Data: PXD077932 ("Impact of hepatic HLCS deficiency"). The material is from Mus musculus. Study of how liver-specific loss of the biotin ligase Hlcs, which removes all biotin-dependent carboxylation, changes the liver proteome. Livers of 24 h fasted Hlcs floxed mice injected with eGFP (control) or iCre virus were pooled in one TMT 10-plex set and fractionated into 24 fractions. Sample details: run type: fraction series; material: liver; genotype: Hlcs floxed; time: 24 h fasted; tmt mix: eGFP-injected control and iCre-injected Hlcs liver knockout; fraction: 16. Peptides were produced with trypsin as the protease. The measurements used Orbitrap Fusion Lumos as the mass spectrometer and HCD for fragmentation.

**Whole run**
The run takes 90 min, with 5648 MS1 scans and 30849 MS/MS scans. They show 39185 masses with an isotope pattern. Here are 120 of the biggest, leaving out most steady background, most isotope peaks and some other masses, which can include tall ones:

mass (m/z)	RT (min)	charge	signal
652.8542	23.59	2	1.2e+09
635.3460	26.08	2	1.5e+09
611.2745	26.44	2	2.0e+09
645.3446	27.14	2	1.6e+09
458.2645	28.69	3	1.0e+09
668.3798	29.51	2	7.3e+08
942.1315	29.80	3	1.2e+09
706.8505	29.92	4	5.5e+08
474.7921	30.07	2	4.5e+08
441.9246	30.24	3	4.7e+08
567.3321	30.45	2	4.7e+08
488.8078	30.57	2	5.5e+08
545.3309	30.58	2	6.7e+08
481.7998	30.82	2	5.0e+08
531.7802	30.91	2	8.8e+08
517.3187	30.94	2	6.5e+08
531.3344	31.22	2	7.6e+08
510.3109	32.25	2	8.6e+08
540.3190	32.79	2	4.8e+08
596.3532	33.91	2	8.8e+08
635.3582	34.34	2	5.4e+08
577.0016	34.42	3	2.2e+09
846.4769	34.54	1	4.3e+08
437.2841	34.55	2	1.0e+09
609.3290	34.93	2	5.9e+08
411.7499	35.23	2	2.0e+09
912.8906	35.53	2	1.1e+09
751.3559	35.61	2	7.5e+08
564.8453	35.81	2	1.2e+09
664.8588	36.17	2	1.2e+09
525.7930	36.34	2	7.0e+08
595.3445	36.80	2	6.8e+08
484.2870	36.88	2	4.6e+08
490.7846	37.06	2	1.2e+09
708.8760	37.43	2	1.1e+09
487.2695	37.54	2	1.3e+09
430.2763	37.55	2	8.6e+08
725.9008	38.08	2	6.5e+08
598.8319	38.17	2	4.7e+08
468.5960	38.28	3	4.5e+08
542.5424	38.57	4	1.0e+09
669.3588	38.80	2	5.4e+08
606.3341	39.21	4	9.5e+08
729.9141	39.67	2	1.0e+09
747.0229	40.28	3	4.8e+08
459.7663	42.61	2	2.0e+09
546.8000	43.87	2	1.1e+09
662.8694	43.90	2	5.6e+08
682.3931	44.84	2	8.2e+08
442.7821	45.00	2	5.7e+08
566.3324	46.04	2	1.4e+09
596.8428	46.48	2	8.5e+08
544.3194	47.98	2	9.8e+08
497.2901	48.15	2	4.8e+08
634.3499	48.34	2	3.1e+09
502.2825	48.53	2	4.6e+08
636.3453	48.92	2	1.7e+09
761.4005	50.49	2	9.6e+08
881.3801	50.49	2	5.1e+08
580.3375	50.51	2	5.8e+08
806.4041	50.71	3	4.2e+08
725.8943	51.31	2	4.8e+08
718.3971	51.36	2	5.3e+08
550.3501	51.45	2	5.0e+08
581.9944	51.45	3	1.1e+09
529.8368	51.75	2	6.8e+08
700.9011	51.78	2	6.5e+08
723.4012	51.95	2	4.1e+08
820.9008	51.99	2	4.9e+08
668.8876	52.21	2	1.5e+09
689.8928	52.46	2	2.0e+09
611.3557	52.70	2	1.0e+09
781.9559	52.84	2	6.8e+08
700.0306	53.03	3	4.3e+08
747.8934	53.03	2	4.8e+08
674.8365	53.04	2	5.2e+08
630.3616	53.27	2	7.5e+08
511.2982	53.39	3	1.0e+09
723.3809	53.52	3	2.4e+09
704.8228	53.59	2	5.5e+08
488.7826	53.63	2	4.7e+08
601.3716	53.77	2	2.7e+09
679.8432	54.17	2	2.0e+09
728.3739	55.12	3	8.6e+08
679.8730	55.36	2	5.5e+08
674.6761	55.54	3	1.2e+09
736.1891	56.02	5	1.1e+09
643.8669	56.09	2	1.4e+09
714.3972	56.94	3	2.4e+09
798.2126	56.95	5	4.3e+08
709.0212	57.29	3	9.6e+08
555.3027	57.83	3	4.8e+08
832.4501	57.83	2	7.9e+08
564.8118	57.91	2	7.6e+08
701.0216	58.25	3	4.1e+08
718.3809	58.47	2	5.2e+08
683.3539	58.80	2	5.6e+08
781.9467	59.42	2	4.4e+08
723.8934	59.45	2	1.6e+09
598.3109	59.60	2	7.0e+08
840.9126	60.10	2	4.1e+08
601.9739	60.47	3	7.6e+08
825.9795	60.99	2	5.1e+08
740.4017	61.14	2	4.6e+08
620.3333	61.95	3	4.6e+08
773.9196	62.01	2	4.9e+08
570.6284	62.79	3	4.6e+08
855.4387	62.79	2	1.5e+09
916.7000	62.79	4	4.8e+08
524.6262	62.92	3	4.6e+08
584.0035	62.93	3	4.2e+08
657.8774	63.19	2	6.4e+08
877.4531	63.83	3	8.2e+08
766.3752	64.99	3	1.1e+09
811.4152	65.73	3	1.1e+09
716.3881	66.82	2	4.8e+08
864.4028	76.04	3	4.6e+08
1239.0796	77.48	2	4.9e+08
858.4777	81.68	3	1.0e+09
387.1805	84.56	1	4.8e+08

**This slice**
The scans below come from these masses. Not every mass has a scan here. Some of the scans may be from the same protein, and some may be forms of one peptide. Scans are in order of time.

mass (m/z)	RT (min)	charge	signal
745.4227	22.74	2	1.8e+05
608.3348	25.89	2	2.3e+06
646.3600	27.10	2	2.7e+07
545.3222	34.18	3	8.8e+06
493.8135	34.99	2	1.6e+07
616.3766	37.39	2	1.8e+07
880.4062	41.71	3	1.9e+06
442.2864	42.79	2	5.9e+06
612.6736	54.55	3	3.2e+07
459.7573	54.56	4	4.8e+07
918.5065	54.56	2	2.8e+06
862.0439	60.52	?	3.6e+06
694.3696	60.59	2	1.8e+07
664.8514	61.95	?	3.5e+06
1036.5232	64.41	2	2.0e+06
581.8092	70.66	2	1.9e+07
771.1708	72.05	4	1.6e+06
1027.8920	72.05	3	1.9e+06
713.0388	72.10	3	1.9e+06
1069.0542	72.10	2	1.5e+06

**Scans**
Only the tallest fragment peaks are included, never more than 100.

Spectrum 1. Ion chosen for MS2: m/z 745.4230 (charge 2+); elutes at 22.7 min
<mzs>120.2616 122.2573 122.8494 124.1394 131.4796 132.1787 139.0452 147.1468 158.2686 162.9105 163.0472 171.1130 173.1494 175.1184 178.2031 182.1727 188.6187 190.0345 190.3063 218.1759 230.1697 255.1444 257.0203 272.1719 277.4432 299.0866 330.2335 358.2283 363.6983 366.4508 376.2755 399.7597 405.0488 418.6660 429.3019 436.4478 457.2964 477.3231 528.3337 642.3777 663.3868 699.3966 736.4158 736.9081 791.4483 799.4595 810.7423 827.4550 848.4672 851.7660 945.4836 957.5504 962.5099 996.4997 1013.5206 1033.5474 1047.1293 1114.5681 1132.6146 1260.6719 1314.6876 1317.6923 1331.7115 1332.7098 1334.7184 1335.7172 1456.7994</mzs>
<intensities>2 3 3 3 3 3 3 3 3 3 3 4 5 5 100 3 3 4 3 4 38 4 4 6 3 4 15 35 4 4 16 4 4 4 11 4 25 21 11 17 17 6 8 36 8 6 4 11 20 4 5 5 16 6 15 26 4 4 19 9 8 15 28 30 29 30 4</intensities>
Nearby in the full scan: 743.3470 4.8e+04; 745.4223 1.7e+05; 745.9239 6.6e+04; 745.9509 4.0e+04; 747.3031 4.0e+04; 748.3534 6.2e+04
Fragment assignments:
y1 376.2755
y2 477.3231
y4 663.3868
y5 791.4483
y6 848.4672
y7 962.5099
y8 1033.5474
y9 1132.6146
b1 358.2283
b2 457.2964
b3 528.3337
b4 642.3777
b5 699.3966
b6 827.4550
b8 1013.5206
b9 1114.5681
y7-NH3 945.4836
b8-NH3 996.4997
a1 330.2335
a2 429.3019
a6 799.4595
precursor-H2O^2 736.4158
precursor-NH3^2 736.9081
internal VA 171.1130
cleaved tag 230.1697
Interpretation: [+229.1629]-QVANGQGETK[+229.1629]
How sure: 99%
Not ruled out: none close

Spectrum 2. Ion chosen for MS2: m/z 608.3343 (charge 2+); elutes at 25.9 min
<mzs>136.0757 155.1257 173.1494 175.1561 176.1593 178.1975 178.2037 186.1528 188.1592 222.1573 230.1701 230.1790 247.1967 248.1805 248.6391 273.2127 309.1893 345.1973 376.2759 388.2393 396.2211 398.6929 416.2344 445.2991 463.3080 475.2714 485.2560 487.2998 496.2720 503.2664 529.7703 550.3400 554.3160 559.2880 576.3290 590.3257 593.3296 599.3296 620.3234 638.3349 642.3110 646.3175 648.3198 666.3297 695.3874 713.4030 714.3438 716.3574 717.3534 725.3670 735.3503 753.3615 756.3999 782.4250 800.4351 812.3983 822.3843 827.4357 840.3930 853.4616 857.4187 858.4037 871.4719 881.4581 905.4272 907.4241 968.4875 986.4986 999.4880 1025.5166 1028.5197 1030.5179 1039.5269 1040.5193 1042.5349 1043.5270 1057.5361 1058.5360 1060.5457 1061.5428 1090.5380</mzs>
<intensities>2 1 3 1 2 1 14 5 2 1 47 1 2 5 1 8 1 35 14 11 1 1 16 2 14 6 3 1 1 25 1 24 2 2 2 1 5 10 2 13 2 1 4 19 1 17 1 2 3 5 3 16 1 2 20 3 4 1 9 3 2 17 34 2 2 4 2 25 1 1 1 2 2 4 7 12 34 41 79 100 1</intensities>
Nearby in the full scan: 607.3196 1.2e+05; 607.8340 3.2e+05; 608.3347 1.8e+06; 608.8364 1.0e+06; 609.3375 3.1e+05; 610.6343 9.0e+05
Fragment assignments:
y1 376.2759
y2 463.3080
y3 550.3400
y4 713.4030
y5 800.4351
y6 871.4719
b1 345.1973
b2 416.2344
b3 503.2664
b4 666.3297
b5 753.3615
b6 840.3930
y2-H2O 445.2991
y4-H2O 695.3874
y5-H2O 782.4250
y6-H2O 853.4616
b3-H2O 485.2560
b4-H2O 648.3198
b5-H2O 735.3503
b6-H2O 822.3843
a2 388.2393
a3 475.2714
a4 638.3349
a5 725.3670
a6 812.3983
precursor-H2O^2 599.3296
Y immonium 136.0757
cleaved tag 230.1701
Interpretation: [+229.1629]-DASYSSK[+229.1629]
How sure: 99%
Not ruled out: none close

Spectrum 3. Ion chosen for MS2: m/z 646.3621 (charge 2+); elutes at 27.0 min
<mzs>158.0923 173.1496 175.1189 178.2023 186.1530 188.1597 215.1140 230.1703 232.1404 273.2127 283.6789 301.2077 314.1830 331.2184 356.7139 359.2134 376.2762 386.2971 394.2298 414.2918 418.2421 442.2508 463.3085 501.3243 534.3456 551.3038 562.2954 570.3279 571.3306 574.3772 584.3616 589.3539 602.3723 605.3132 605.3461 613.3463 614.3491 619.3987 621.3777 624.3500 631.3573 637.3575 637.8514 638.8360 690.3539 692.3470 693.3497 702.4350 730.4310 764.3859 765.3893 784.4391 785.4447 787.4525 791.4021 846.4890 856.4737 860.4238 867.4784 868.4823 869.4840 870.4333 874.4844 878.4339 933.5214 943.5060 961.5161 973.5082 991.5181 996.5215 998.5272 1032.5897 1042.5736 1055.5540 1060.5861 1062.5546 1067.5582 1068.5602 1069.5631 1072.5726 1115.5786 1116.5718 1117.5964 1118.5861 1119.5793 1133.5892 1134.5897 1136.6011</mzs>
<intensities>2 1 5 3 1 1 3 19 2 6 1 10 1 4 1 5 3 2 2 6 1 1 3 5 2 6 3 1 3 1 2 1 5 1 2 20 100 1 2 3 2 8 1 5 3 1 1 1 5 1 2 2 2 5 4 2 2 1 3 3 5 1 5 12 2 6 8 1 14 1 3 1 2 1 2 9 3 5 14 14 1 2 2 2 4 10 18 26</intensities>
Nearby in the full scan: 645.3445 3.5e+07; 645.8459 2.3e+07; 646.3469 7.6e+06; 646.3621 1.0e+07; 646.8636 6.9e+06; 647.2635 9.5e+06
Fragment assignments:
y1 175.1189
y2 232.1404
y4 418.2421
y6 562.2954
y7 690.3539
y8 791.4021
y9 878.4339
y10 991.5181
b1 301.2077
b2 414.2918
b3 501.3243
b4 602.3723
b5 730.4310
b6 787.4525
b7 874.4844
b8 961.5161
b9 1060.5861
b10 1117.5964
y1-NH3 158.0923
y2-NH3 215.1140
y3-NH3 314.1830
y9-H2O 860.4238
y10-H2O 973.5082
b4-H2O 584.3616
b7-H2O 856.4737
b8-H2O 943.5060
b9-H2O 1042.5736
a1 273.2127
a2 386.2971
a4 574.3772
a5 702.4350
a7 846.4890
a8 933.5214
a9 1032.5897
precursor-H2O^2 637.3575
precursor-NH3^2 637.8514
cleaved tag 230.1703
Interpretation: [+229.1629]-ALSTQGSSVGR
How sure: 99%
Not ruled out: none close

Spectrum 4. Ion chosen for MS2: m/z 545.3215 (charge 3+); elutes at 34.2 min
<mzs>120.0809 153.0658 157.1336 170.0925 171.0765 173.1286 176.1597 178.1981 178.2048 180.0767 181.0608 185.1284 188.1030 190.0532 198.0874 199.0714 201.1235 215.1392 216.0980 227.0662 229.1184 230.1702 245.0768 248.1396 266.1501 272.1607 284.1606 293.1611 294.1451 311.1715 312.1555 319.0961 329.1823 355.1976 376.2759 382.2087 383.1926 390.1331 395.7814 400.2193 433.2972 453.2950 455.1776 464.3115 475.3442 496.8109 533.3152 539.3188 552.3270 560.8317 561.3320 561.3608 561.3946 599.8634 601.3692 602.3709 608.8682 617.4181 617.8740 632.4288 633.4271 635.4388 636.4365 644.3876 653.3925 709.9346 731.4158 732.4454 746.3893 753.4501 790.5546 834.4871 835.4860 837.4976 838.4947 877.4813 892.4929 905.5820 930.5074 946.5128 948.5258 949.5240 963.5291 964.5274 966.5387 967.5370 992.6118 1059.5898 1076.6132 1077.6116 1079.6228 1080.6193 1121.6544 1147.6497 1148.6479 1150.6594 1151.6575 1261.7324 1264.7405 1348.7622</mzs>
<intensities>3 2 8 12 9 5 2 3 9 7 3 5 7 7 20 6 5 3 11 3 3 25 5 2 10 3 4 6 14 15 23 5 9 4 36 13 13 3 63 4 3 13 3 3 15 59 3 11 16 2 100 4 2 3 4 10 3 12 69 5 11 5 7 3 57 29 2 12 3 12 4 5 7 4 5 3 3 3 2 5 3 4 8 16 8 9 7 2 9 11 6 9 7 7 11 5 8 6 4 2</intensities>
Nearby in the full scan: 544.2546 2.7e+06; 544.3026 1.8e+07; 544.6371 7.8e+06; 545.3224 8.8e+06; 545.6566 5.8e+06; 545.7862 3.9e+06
Fragment assignments:
y1 376.2759
y3 790.5546
y3^2 395.7814
y4 905.5820
y4^2 453.2950
y5 992.6118
y5^2 496.8109
y6 1121.6544
y6^2 561.3320
y7^2 617.8740
y8^2 653.3925
y9^2 709.9346
y10^2 753.4501
b2 216.0980
b3 329.1823
b4 400.2193
y6-H2O^2 552.3270
y7-H2O^2 608.8682
y8-H2O^2 644.3876
b2-H2O 198.0874
b2-NH3 199.0714
b3-H2O 311.1715
b3-NH3 312.1555
b4-H2O 382.2087
b4-NH3 383.1926
a2 188.1030
precursor-H2O^3 539.3188
internal LA-CO 157.1336
internal SL-CO 173.1286
internal LA 185.1284
internal SL 201.1235
internal SLA 272.1607
cleaved tag 230.1702
Interpretation: QSLAIESDGK[+229.1629]K[+229.1629]
How sure: 99%
Not ruled out: none close

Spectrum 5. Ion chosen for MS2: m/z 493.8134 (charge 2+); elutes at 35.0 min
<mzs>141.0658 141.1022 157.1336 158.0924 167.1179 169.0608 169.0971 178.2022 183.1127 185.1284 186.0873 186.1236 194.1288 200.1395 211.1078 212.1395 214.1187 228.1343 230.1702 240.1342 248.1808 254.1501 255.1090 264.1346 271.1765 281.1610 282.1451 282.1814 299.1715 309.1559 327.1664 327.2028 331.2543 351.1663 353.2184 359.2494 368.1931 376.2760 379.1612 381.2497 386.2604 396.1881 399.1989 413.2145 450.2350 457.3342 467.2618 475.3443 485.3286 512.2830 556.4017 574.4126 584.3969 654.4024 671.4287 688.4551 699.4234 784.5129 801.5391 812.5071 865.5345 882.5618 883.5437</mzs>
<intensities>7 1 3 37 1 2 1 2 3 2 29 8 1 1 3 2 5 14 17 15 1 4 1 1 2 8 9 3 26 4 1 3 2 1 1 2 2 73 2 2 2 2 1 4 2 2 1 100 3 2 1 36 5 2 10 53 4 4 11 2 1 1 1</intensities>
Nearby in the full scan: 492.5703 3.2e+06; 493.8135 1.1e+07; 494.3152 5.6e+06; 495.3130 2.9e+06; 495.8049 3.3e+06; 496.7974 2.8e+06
Fragment assignments:
y1 376.2760
y2 475.3443
y3 574.4126
y4 688.4551
y5 801.5391
b2 186.0873
b3 299.1715
b4 413.2145
b5 512.2830
y1-NH3 359.2494
y2-H2O 457.3342
y3-H2O 556.4017
y4-NH3 671.4287
y5-NH3 784.5129
b2-NH3 169.0608
b3-H2O 281.1610
b3-NH3 282.1451
b4-NH3 396.1881
a2 158.0924
a3 271.1765
internal AL-CO 157.1336
internal AL 185.1284
internal NV-CO 186.1236
internal LN-CO 200.1395
internal NV 214.1187
internal LN 228.1343
internal LNV 327.2028
cleaved tag 230.1702
Interpretation: NALNVVK[+229.1629]
How sure: 95%
Not ruled out: none close

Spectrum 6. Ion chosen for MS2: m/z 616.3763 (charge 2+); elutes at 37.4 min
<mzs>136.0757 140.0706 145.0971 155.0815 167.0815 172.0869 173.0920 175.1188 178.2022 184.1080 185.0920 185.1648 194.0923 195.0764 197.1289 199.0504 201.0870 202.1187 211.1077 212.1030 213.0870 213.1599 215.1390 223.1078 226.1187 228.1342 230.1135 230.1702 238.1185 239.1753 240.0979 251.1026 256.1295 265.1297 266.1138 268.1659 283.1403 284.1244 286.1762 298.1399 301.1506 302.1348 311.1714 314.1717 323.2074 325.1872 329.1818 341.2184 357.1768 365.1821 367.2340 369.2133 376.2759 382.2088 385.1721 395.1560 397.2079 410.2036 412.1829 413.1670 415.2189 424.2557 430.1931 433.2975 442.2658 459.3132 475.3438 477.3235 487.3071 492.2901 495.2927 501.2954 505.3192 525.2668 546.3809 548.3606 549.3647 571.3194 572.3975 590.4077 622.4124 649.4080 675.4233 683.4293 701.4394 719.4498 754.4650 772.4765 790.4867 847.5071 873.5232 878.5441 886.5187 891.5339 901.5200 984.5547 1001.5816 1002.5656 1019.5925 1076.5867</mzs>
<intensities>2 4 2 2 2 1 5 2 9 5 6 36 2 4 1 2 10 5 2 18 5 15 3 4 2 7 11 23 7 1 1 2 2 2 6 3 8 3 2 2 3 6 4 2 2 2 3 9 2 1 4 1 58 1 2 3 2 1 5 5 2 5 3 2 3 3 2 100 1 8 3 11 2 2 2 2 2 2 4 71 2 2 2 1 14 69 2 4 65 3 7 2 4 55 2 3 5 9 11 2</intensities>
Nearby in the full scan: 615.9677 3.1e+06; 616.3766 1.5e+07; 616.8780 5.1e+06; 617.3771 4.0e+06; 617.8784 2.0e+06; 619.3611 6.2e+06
Fragment assignments:
y1 376.2759
y2 477.3235
y3 590.4077
y4 719.4498
y5 790.4867
y6 891.5339
y7 1019.5925
b2 213.1599
b3 341.2184
b4 442.2658
y2-H2O 459.3132
y3-H2O 572.3975
y4-H2O 701.4394
y5-H2O 772.4765
y6-H2O 873.5232
y7-H2O 1001.5816
y7-NH3 1002.5656
y7-H2O^2 501.2954
b3-H2O 323.2074
b4-H2O 424.2557
b5-H2O 495.2927
a2 185.1648
internal TA-CO 145.0971
internal TA-H2O 155.0815
internal TA 173.0920
internal LT-H2O 197.1289
internal AE 201.0870
internal QT-CO 202.1187
internal QT-H2O 212.1030
internal LT 215.1390
internal VQ 228.1342
internal QT 230.1135
internal QTA-H2O 283.1403
internal TAE-H2O 284.1244
internal QTA 301.1506
internal TAE 302.1348
internal VQT-H2O 311.1714
internal AEL 314.1717
internal VQT 329.1818
internal TAEL 415.2189
internal QTAE 430.1931
cleaved tag 230.1702
Interpretation: LVQTAELTK[+229.1629]
How sure: 99%
Not ruled out: none close

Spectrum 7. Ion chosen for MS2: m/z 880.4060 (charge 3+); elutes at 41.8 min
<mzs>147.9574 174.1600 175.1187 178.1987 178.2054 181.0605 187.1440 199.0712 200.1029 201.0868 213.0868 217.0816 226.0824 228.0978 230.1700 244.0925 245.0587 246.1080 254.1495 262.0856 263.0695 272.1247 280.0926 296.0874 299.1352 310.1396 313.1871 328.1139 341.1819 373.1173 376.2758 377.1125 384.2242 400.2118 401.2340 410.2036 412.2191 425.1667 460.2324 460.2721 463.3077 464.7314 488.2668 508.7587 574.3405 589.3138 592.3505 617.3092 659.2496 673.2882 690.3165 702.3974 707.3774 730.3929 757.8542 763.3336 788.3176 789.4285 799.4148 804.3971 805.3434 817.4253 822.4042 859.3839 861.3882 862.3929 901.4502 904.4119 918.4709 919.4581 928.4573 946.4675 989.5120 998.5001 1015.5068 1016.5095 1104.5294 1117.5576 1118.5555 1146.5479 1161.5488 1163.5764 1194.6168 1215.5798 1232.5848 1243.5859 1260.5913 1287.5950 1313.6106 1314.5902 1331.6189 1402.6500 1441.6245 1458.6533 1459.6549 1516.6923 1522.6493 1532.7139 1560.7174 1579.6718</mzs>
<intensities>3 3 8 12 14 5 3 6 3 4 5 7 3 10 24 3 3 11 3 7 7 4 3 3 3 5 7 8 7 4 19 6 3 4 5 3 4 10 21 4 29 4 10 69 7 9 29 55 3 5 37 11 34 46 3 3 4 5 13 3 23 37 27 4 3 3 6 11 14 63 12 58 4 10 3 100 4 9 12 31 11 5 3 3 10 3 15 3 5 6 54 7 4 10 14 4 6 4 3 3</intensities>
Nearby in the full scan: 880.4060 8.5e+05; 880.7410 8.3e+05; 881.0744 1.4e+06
Fragment assignments:
y1 376.2758
y2 463.3077
y3 592.3505
y4 707.3774
y5 822.4042
y6 919.4581
y6^2 460.2324
y7 1016.5095
y7^2 508.7587
y8 1117.5576
y9 1232.5848
y10^2 690.3165
b2 401.2340
b3 488.2668
b4 617.3092
b5 730.3929
b6 817.4253
b7 946.4675
b9 1146.5479
b10 1260.5913
b12 1522.6493
y3-H2O 574.3405
y5-H2O 804.3971
y6-H2O 901.4502
y7-H2O 998.5001
b6-H2O 799.4148
b7-H2O 928.4573
b12-CH4SO 1458.6533
a3 460.2721
a4 589.3138
a5 702.3974
a6 789.4285
a7 918.4709
a9 1118.5555
internal SE-H2O 199.0712
internal EA 201.0868
internal PD 213.0868
internal SE 217.0816
internal EN-H2O 226.0824
internal EN 244.0925
internal NM[+15.9949] 262.0856
internal M[+15.9949]D 263.0695
internal PPD 310.1396
internal PDD 328.1139
internal NM[+15.9949]D 377.1125
internal PPDD 425.1667
cleaved tag 230.1700
b12-CH4SO isotope 1459.6549
Interpretation: [+229.1629]-GNSELSEAENM[+15.9949]DTPPDDESK[+229.1629]
How sure: 99%
Not ruled out: none close

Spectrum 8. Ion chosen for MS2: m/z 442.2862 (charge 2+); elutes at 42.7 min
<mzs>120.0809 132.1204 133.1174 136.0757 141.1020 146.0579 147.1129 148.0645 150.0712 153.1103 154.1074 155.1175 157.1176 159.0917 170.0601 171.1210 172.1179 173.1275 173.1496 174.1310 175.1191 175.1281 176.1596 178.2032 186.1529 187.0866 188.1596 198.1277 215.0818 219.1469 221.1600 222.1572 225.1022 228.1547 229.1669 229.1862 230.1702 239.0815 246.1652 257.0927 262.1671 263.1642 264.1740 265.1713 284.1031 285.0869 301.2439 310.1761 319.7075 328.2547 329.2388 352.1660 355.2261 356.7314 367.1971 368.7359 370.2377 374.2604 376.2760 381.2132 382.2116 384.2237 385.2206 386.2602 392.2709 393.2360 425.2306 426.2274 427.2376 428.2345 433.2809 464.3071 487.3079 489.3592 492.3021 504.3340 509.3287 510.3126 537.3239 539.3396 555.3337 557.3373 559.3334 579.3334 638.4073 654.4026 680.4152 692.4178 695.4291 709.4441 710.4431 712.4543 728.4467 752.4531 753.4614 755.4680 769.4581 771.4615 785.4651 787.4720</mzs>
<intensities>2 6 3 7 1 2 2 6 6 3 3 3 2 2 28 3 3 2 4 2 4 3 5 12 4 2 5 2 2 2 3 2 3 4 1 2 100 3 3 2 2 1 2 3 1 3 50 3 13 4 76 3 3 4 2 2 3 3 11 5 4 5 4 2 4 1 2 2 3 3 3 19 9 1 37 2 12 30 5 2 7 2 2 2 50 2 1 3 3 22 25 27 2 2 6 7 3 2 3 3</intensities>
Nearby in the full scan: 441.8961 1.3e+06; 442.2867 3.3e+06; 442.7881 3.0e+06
Fragment assignments: no ion series assigned
Interpretation: none found

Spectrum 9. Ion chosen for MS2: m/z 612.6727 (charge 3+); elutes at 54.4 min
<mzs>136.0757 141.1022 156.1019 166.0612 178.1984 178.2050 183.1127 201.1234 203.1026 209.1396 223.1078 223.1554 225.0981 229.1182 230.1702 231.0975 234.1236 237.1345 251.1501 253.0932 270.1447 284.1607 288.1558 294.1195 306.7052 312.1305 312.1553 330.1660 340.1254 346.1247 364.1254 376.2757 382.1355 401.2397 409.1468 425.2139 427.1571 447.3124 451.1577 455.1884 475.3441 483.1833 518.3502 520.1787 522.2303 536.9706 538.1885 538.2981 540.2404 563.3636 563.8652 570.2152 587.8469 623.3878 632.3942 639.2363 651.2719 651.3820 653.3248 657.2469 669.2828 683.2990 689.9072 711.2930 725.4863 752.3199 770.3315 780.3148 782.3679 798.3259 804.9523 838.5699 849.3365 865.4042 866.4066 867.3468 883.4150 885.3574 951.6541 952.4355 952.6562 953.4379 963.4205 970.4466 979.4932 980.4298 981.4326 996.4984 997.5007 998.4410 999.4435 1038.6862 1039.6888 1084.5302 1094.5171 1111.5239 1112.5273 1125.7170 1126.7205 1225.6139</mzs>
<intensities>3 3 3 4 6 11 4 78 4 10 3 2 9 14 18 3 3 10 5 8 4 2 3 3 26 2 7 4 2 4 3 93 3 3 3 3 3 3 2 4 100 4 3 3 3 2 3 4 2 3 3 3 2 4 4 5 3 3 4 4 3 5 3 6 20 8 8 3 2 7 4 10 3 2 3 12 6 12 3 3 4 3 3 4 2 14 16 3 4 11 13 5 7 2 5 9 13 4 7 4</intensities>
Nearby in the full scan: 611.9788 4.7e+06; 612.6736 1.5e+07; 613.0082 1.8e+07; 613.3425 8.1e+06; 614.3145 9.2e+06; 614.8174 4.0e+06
Fragment assignments:
y1 376.2757
y2 475.3441
y3^2 306.7052
y4 725.4863
y5 838.5699
y6 951.6541
y7 1038.6862
y8 1125.7170
y8^2 563.3636
b2 229.1182
b3 330.1660
b6 711.2930
b7 798.3259
b8 885.3574
b9 998.4410
b10 1111.5239
b3-H2O 312.1553
b7-H2O 780.3148
b8-H2O 867.3468
b9-H2O 980.4298
a2 201.1234
a6 683.2990
a7 770.3315
a9 970.4466
internal TE-CO 203.1026
internal HV-CO 209.1396
internal LH-CO 223.1554
internal HS 225.0981
internal TE 231.0975
internal HV 237.1345
internal LH 251.1501
internal DH 253.0932
internal SSL-H2O 270.1447
internal SSL 288.1558
internal HSS-H2O 294.1195
internal HSS 312.1305
internal DHS 340.1254
internal TED 346.1247
internal EDH-H2O 364.1254
internal EDH 382.1355
internal SSLL 401.2397
internal HSSL 425.2139
internal DHSS 427.1571
internal TEDH 483.1833
cleaved tag 230.1702
y8^2 isotope 563.8652
b9-H2O isotope 981.4326
b9 isotope 999.4435
Interpretation: DLTEDHSSLLLHVK[+229.1629]
How sure: 99%
Not ruled out: none close

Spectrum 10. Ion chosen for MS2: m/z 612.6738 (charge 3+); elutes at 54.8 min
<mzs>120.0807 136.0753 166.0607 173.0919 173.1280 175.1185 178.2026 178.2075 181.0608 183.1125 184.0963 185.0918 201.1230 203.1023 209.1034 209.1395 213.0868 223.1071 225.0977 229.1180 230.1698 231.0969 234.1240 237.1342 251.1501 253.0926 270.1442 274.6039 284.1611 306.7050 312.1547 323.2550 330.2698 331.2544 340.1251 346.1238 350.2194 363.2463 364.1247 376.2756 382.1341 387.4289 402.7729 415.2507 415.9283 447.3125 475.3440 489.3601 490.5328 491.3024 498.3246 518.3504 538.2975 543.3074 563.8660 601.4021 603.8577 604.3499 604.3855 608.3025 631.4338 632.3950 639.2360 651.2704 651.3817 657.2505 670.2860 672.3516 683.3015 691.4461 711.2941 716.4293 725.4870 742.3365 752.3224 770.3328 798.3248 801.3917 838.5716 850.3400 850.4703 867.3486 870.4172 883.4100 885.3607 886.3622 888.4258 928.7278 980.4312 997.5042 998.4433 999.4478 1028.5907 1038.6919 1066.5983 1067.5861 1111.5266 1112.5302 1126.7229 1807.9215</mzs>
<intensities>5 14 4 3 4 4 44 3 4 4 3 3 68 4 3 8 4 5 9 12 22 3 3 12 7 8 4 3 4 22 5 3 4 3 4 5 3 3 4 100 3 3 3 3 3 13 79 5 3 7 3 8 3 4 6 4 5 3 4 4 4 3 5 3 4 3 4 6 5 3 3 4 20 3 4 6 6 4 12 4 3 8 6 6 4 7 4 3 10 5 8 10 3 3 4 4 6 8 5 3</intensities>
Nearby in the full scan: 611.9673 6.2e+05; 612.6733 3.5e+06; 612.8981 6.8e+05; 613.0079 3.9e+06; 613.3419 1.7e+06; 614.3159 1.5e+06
The same precursor as scan 9 and at about the same time. The peaks in common include that scan's b9, b10, y1, y2, y3^2, y4, y5 and y7.
Fragment assignments:
y1 376.2756
y2 475.3440
y3^2 306.7050
y4 725.4870
y4^2 363.2463
y5 838.5716
y7 1038.6919
b2 229.1180
b6 711.2941
b7 798.3248
b8 885.3607
b9 998.4433
b10 1111.5266
b3-H2O 312.1547
b8-H2O 867.3486
b9-H2O 980.4312
a2 201.1230
a6 683.3015
a7 770.3328
internal TE-CO 203.1023
internal HV-CO 209.1395
internal TE-H2O 213.0868
internal HS 225.0977
internal TE 231.0969
internal HV 237.1342
internal LH 251.1501
internal DH 253.0926
internal DHS 340.1251
internal TED 346.1238
internal LHV 350.2194
internal EDH-H2O 364.1247
internal EDH 382.1341
cleaved tag 230.1698
b10 isotope 1112.5302
Interpretation: DLTEDHSSLLLHVK[+229.1629]
How sure: 99%
Not ruled out: none close

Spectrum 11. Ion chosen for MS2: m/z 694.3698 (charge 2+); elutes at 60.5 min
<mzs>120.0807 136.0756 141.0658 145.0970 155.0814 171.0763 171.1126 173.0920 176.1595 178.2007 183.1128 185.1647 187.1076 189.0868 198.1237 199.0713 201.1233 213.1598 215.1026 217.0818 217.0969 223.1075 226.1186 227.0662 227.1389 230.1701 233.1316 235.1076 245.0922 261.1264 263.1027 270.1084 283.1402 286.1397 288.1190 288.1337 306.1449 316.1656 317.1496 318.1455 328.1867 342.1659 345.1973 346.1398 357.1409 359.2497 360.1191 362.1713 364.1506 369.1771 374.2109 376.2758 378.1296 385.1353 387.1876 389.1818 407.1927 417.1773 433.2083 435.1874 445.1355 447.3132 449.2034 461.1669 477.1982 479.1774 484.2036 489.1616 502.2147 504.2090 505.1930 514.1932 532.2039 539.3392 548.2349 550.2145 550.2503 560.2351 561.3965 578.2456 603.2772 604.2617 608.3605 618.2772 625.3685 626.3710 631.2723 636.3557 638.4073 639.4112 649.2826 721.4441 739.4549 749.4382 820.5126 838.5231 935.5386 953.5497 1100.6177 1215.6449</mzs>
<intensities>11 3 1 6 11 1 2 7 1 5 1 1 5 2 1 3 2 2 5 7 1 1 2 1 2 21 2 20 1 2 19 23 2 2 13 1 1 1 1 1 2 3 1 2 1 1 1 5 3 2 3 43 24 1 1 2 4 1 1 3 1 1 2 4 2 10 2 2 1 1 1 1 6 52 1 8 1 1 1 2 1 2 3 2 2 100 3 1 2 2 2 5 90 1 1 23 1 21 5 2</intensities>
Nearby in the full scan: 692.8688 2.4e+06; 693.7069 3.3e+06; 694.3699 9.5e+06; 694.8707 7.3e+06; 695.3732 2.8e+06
Fragment assignments:
y1 376.2758
y2 539.3392
y3 626.3710
y4 739.4549
y5 838.5231
y6 953.5497
y7 1100.6177
y8 1215.6449
b2 173.0920
b3 288.1190
b4 435.1874
b5 550.2145
b6 649.2826
y1-NH3 359.2497
y3-H2O 608.3605
y4-H2O 721.4441
y5-H2O 820.5126
y6-H2O 935.5386
b2-H2O 155.0814
b3-H2O 270.1084
b4-H2O 417.1773
b5-H2O 532.2039
b6-H2O 631.2723
a2 145.0970
a4 407.1927
internal LS-H2O 183.1128
internal VL-CO 185.1647
internal DV-CO 187.1076
internal TD-CO 189.0868
internal TD-H2O 199.0713
internal LS 201.1233
internal VL 213.1598
internal DV 215.1026
internal TD 217.0818
internal DF-CO 235.1076
internal DF 263.1027
internal DVL 328.1867
internal TDF-H2O 346.1398
internal FDV 362.1713
internal TDF 364.1506
internal DFD 378.1296
internal DFDV 477.1982
internal TDFD 479.1774
F immonium 120.0807
Y immonium 136.0756
cleaved tag 230.1701
Interpretation: ATDFDVLSYK[+229.1629]
How sure: 99%
Not ruled out: none close

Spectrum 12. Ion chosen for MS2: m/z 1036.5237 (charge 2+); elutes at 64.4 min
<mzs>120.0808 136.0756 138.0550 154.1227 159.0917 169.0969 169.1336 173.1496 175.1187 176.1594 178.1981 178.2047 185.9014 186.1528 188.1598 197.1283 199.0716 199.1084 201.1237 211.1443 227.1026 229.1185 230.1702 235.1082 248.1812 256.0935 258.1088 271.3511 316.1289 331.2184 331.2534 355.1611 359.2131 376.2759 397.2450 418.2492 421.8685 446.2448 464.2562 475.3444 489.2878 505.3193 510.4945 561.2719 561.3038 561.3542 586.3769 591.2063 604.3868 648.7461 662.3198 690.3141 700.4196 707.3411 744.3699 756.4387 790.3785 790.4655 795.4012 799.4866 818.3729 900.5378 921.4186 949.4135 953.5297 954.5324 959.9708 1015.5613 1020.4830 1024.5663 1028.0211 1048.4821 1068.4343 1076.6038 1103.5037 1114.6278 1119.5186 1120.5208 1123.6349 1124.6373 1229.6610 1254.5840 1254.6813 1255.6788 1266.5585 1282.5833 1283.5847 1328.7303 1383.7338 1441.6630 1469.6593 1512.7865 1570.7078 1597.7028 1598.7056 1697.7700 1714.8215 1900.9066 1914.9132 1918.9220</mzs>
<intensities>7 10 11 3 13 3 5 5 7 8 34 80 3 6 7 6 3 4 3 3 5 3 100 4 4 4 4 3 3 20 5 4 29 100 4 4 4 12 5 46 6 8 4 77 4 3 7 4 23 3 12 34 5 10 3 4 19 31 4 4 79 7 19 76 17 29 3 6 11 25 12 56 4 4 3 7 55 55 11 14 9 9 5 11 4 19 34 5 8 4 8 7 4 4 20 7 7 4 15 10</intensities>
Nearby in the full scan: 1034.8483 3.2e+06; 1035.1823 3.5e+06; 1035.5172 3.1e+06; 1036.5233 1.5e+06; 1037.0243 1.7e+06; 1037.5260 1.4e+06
Fragment assignments:
y1 376.2759
y2 475.3444
y3 604.3868
y4 790.4655
y5 953.5297
y6 1024.5663
y7 1123.6349
y8 1254.6813
b1 359.2131
b2 446.2448
b3 561.2719
b4 690.3141
b5 818.3729
b6 949.4135
b7 1048.4821
b8 1119.5186
b9 1282.5833
b11 1597.7028
y3-H2O 586.3769
a1 331.2184
a2 418.2492
a4 662.3198
a5 790.3785
a6 921.4186
a7 1020.4830
a9 1254.5840
internal EV-CO 201.1237
internal EV 229.1185
internal AY 235.1082
internal EQ 258.1088
internal WE 316.1289
Y immonium 136.0756
W immonium 159.0917
cleaved tag 230.1702
b8 isotope 1120.5208
y7 isotope 1124.6373
Interpretation: [+229.1629]-ESDEQMVAYWEVK[+229.1629]
How sure: 99%
Not ruled out: none close

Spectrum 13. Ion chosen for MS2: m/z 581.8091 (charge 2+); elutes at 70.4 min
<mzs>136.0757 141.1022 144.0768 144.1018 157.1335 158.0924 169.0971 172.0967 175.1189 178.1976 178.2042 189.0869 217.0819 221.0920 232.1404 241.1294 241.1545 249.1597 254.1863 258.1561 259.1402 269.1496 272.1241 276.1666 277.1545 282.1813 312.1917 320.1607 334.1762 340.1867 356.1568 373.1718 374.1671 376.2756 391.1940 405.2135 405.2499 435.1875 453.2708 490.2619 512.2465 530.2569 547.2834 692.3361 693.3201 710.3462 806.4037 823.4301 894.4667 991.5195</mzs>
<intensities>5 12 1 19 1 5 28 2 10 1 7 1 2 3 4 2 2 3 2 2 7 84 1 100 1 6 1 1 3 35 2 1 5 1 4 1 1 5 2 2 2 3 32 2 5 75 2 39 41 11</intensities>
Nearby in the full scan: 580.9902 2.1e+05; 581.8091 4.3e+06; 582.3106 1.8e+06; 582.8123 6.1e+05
Fragment assignments: no ion series assigned
Interpretation: no reliable match

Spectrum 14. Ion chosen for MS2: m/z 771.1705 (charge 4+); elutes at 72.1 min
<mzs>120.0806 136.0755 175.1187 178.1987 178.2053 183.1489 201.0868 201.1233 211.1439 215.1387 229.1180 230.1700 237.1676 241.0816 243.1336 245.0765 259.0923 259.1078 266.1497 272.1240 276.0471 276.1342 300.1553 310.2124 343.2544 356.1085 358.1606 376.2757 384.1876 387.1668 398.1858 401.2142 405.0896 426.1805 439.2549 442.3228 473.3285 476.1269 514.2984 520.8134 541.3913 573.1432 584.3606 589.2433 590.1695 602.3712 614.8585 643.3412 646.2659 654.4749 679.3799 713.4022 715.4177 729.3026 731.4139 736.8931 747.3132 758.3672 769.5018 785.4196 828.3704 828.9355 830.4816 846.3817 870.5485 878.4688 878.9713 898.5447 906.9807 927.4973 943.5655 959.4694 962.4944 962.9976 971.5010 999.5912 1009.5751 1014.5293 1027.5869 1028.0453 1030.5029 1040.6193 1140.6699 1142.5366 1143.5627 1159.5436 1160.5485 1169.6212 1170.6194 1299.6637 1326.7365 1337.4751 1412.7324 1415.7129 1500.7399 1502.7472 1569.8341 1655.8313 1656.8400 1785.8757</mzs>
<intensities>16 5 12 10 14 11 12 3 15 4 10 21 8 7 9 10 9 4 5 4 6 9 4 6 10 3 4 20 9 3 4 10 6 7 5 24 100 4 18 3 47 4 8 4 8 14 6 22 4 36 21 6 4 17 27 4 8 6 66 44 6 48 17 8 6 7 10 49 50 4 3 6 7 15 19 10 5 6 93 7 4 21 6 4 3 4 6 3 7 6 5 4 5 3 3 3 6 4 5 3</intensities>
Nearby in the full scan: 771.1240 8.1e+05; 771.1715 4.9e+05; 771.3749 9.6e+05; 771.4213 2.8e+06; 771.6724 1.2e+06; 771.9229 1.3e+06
Fragment assignments:
y1 175.1187
y3 401.2142
y4 514.2984
y5 643.3412
y6 758.3672
y8^2 614.8585
y9^2 679.3799
y10^2 736.8931
y11 1569.8341
y11^2 785.4196
y12^2 828.9355
y13^2 878.4688
y14^2 906.9807
y15^2 971.5010
y16^2 1028.0453
b1 343.2544
b2 442.3228
b3 541.3913
b4 654.4749
b5 769.5018
b6 898.5447
b7 1027.5869
b8 1140.6699
b10 1326.7365
y3-NH3 384.1876
y15-H2O^2 962.4944
y15-NH3^2 962.9976
b7-H2O 1009.5751
a6 870.5485
a7 999.5912
internal LP-CO 183.1489
internal LD-CO 201.1233
internal LP 211.1439
internal EL-CO 215.1387
internal LD 229.1180
internal EE-H2O 241.0816
internal EL 243.1336
internal DE 245.0765
internal EE 259.0923
internal LEG 300.1553
internal LDE 358.1606
internal DELK[+229.1629] 715.4177
internal PDELK[+229.1629]D 927.4973
cleaved tag 230.1700
y13^2 isotope 878.9713
Interpretation: [+229.1629]-LVVLDEELEGVSPDELK[+229.1629]DELPER
How sure: 99%
Not ruled out: none close

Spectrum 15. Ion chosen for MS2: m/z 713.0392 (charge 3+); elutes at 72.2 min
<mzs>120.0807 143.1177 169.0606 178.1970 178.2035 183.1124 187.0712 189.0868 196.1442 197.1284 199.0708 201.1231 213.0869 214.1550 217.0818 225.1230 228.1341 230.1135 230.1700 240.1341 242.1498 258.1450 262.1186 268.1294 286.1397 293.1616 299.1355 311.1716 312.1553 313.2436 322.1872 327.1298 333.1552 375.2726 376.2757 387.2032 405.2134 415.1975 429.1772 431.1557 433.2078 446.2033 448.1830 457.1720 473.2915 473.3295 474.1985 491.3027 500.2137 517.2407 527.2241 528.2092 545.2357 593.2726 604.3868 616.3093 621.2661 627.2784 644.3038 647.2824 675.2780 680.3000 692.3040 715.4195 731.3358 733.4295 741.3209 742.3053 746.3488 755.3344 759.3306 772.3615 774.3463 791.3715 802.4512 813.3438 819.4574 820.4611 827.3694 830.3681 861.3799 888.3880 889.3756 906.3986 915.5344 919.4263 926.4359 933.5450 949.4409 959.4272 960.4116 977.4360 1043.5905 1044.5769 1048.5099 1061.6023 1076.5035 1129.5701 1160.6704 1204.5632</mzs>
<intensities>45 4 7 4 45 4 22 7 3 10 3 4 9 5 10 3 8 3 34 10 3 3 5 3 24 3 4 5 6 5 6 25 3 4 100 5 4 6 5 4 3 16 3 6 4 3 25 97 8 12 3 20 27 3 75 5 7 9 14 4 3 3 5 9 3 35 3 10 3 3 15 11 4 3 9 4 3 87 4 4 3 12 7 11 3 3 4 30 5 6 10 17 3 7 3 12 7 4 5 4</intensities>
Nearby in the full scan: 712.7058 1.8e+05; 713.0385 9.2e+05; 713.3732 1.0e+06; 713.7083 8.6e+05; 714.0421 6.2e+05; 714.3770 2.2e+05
Fragment assignments:
y1 376.2757
y2 491.3027
y3 604.3868
y4 733.4295
y5 820.4611
y6 933.5450
y7 1061.6023
y8 1160.6704
b2 187.0712
b3 286.1397
b4 433.2078
b7 759.3306
b8 906.3986
b9 977.4360
b10 1076.5035
b11 1204.5632
y2-H2O 473.2915
y4-H2O 715.4195
y5-H2O 802.4512
y6-H2O 915.5344
y7-H2O 1043.5905
y7-NH3 1044.5769
b2-H2O 169.0606
b3-H2O 268.1294
b4-H2O 415.1975
b6-H2O 627.2784
b7-H2O 741.3209
b7-NH3 742.3053
b8-H2O 888.3880
b8-NH3 889.3756
b9-H2O 959.4272
b9-NH3 960.4116
a3 258.1450
a4 405.2134
a7 731.3358
a9 949.4409
a10 1048.5099
internal IS-H2O 183.1124
internal SE-CO 189.0868
internal SE-H2O 199.0708
internal IS 201.1231
internal PD 213.0869
internal QI-CO 214.1550
internal SE 217.0818
internal VQ 228.1341
internal QI 242.1498
internal NF 262.1186
internal PDN 327.1298
internal NFA 333.1552
internal DNFA 448.1830
internal FPDN 474.1985
internal PDNFA 545.2357
internal PDNFAV 644.3038
F immonium 120.0807
cleaved tag 230.1700
Interpretation: EGVFPDNFAVQISELDK[+229.1629]
How sure: 99%
Not ruled out: none close

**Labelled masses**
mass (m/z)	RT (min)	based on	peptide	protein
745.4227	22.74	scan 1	[+229.1629]-QVANGQGETK[+229.1629]	Spag9
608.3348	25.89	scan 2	[+229.1629]-DASYSSK[+229.1629]	Cd2ap (or a close relative)
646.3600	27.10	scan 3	[+229.1629]-ALSTQGSSVGR	Asgr1
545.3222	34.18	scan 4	QSLAIESDGK[+229.1629]K[+229.1629]	Pctp
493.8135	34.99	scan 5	NALNVVK[+229.1629]	Spag9 (or a close relative)
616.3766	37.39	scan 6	LVQTAELTK[+229.1629]	Gmfb (or a close relative)
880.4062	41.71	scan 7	[+229.1629]-GNSELSEAENM[+15.9949]DTPPDDESK[+229.1629]	Ilf3
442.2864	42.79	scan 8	unassigned	-
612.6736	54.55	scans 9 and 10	DLTEDHSSLLLHVK[+229.1629]	Asgr1
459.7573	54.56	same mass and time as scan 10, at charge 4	DLTEDHSSLLLHVK[+229.1629]	Asgr1
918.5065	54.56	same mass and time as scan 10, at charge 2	DLTEDHSSLLLHVK[+229.1629]	Asgr1
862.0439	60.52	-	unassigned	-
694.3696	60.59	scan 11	ATDFDVLSYK[+229.1629]	Sacm1l
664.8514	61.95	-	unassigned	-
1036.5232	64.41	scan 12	[+229.1629]-ESDEQMVAYWEVK[+229.1629]	Pctp
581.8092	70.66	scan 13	unassigned	-
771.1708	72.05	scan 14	[+229.1629]-LVVLDEELEGVSPDELK[+229.1629]DELPER	Gmfb
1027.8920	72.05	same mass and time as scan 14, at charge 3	[+229.1629]-LVVLDEELEGVSPDELK[+229.1629]DELPER	Gmfb
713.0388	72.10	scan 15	EGVFPDNFAVQISELDK[+229.1629]	Cd2ap
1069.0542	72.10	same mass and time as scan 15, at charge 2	EGVFPDNFAVQISELDK[+229.1629]	Cd2ap

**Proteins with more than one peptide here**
- Scans 1 and 5: 2 peptides of C-Jun-amino-terminal kinase-interacting protein 4 (Spag9, Q58A65). These scans cover residues 425-431 and 656-665 of its 1321 residues. 1 of the peptides could also come from a close relative.
- Scans 2 and 15: 2 peptides of CD2-associated protein (Cd2ap, Q9JLQ0). These scans cover residues 317-333 and 538-544 of its 637 residues. 1 of the peptides could also come from a close relative.
- Scans 3, 9 and 10: 2 peptides of Asialoglycoprotein receptor 1 (Asgr1, P34927). These scans cover residues 89-99 and 114-127 of its 284 residues.
- Scans 4 and 12: 2 peptides of Phosphatidylcholine transfer protein (Pctp, Q5SV41). These scans cover residues 92-104 and 157-167 of its 214 residues.
- Scans 6 and 14: 2 peptides of Glia maturation factor beta (Gmfb, Q9CQI3). These scans cover residues 42-64 and 111-119 of its 142 residues. 1 of the peptides could also come from a close relative.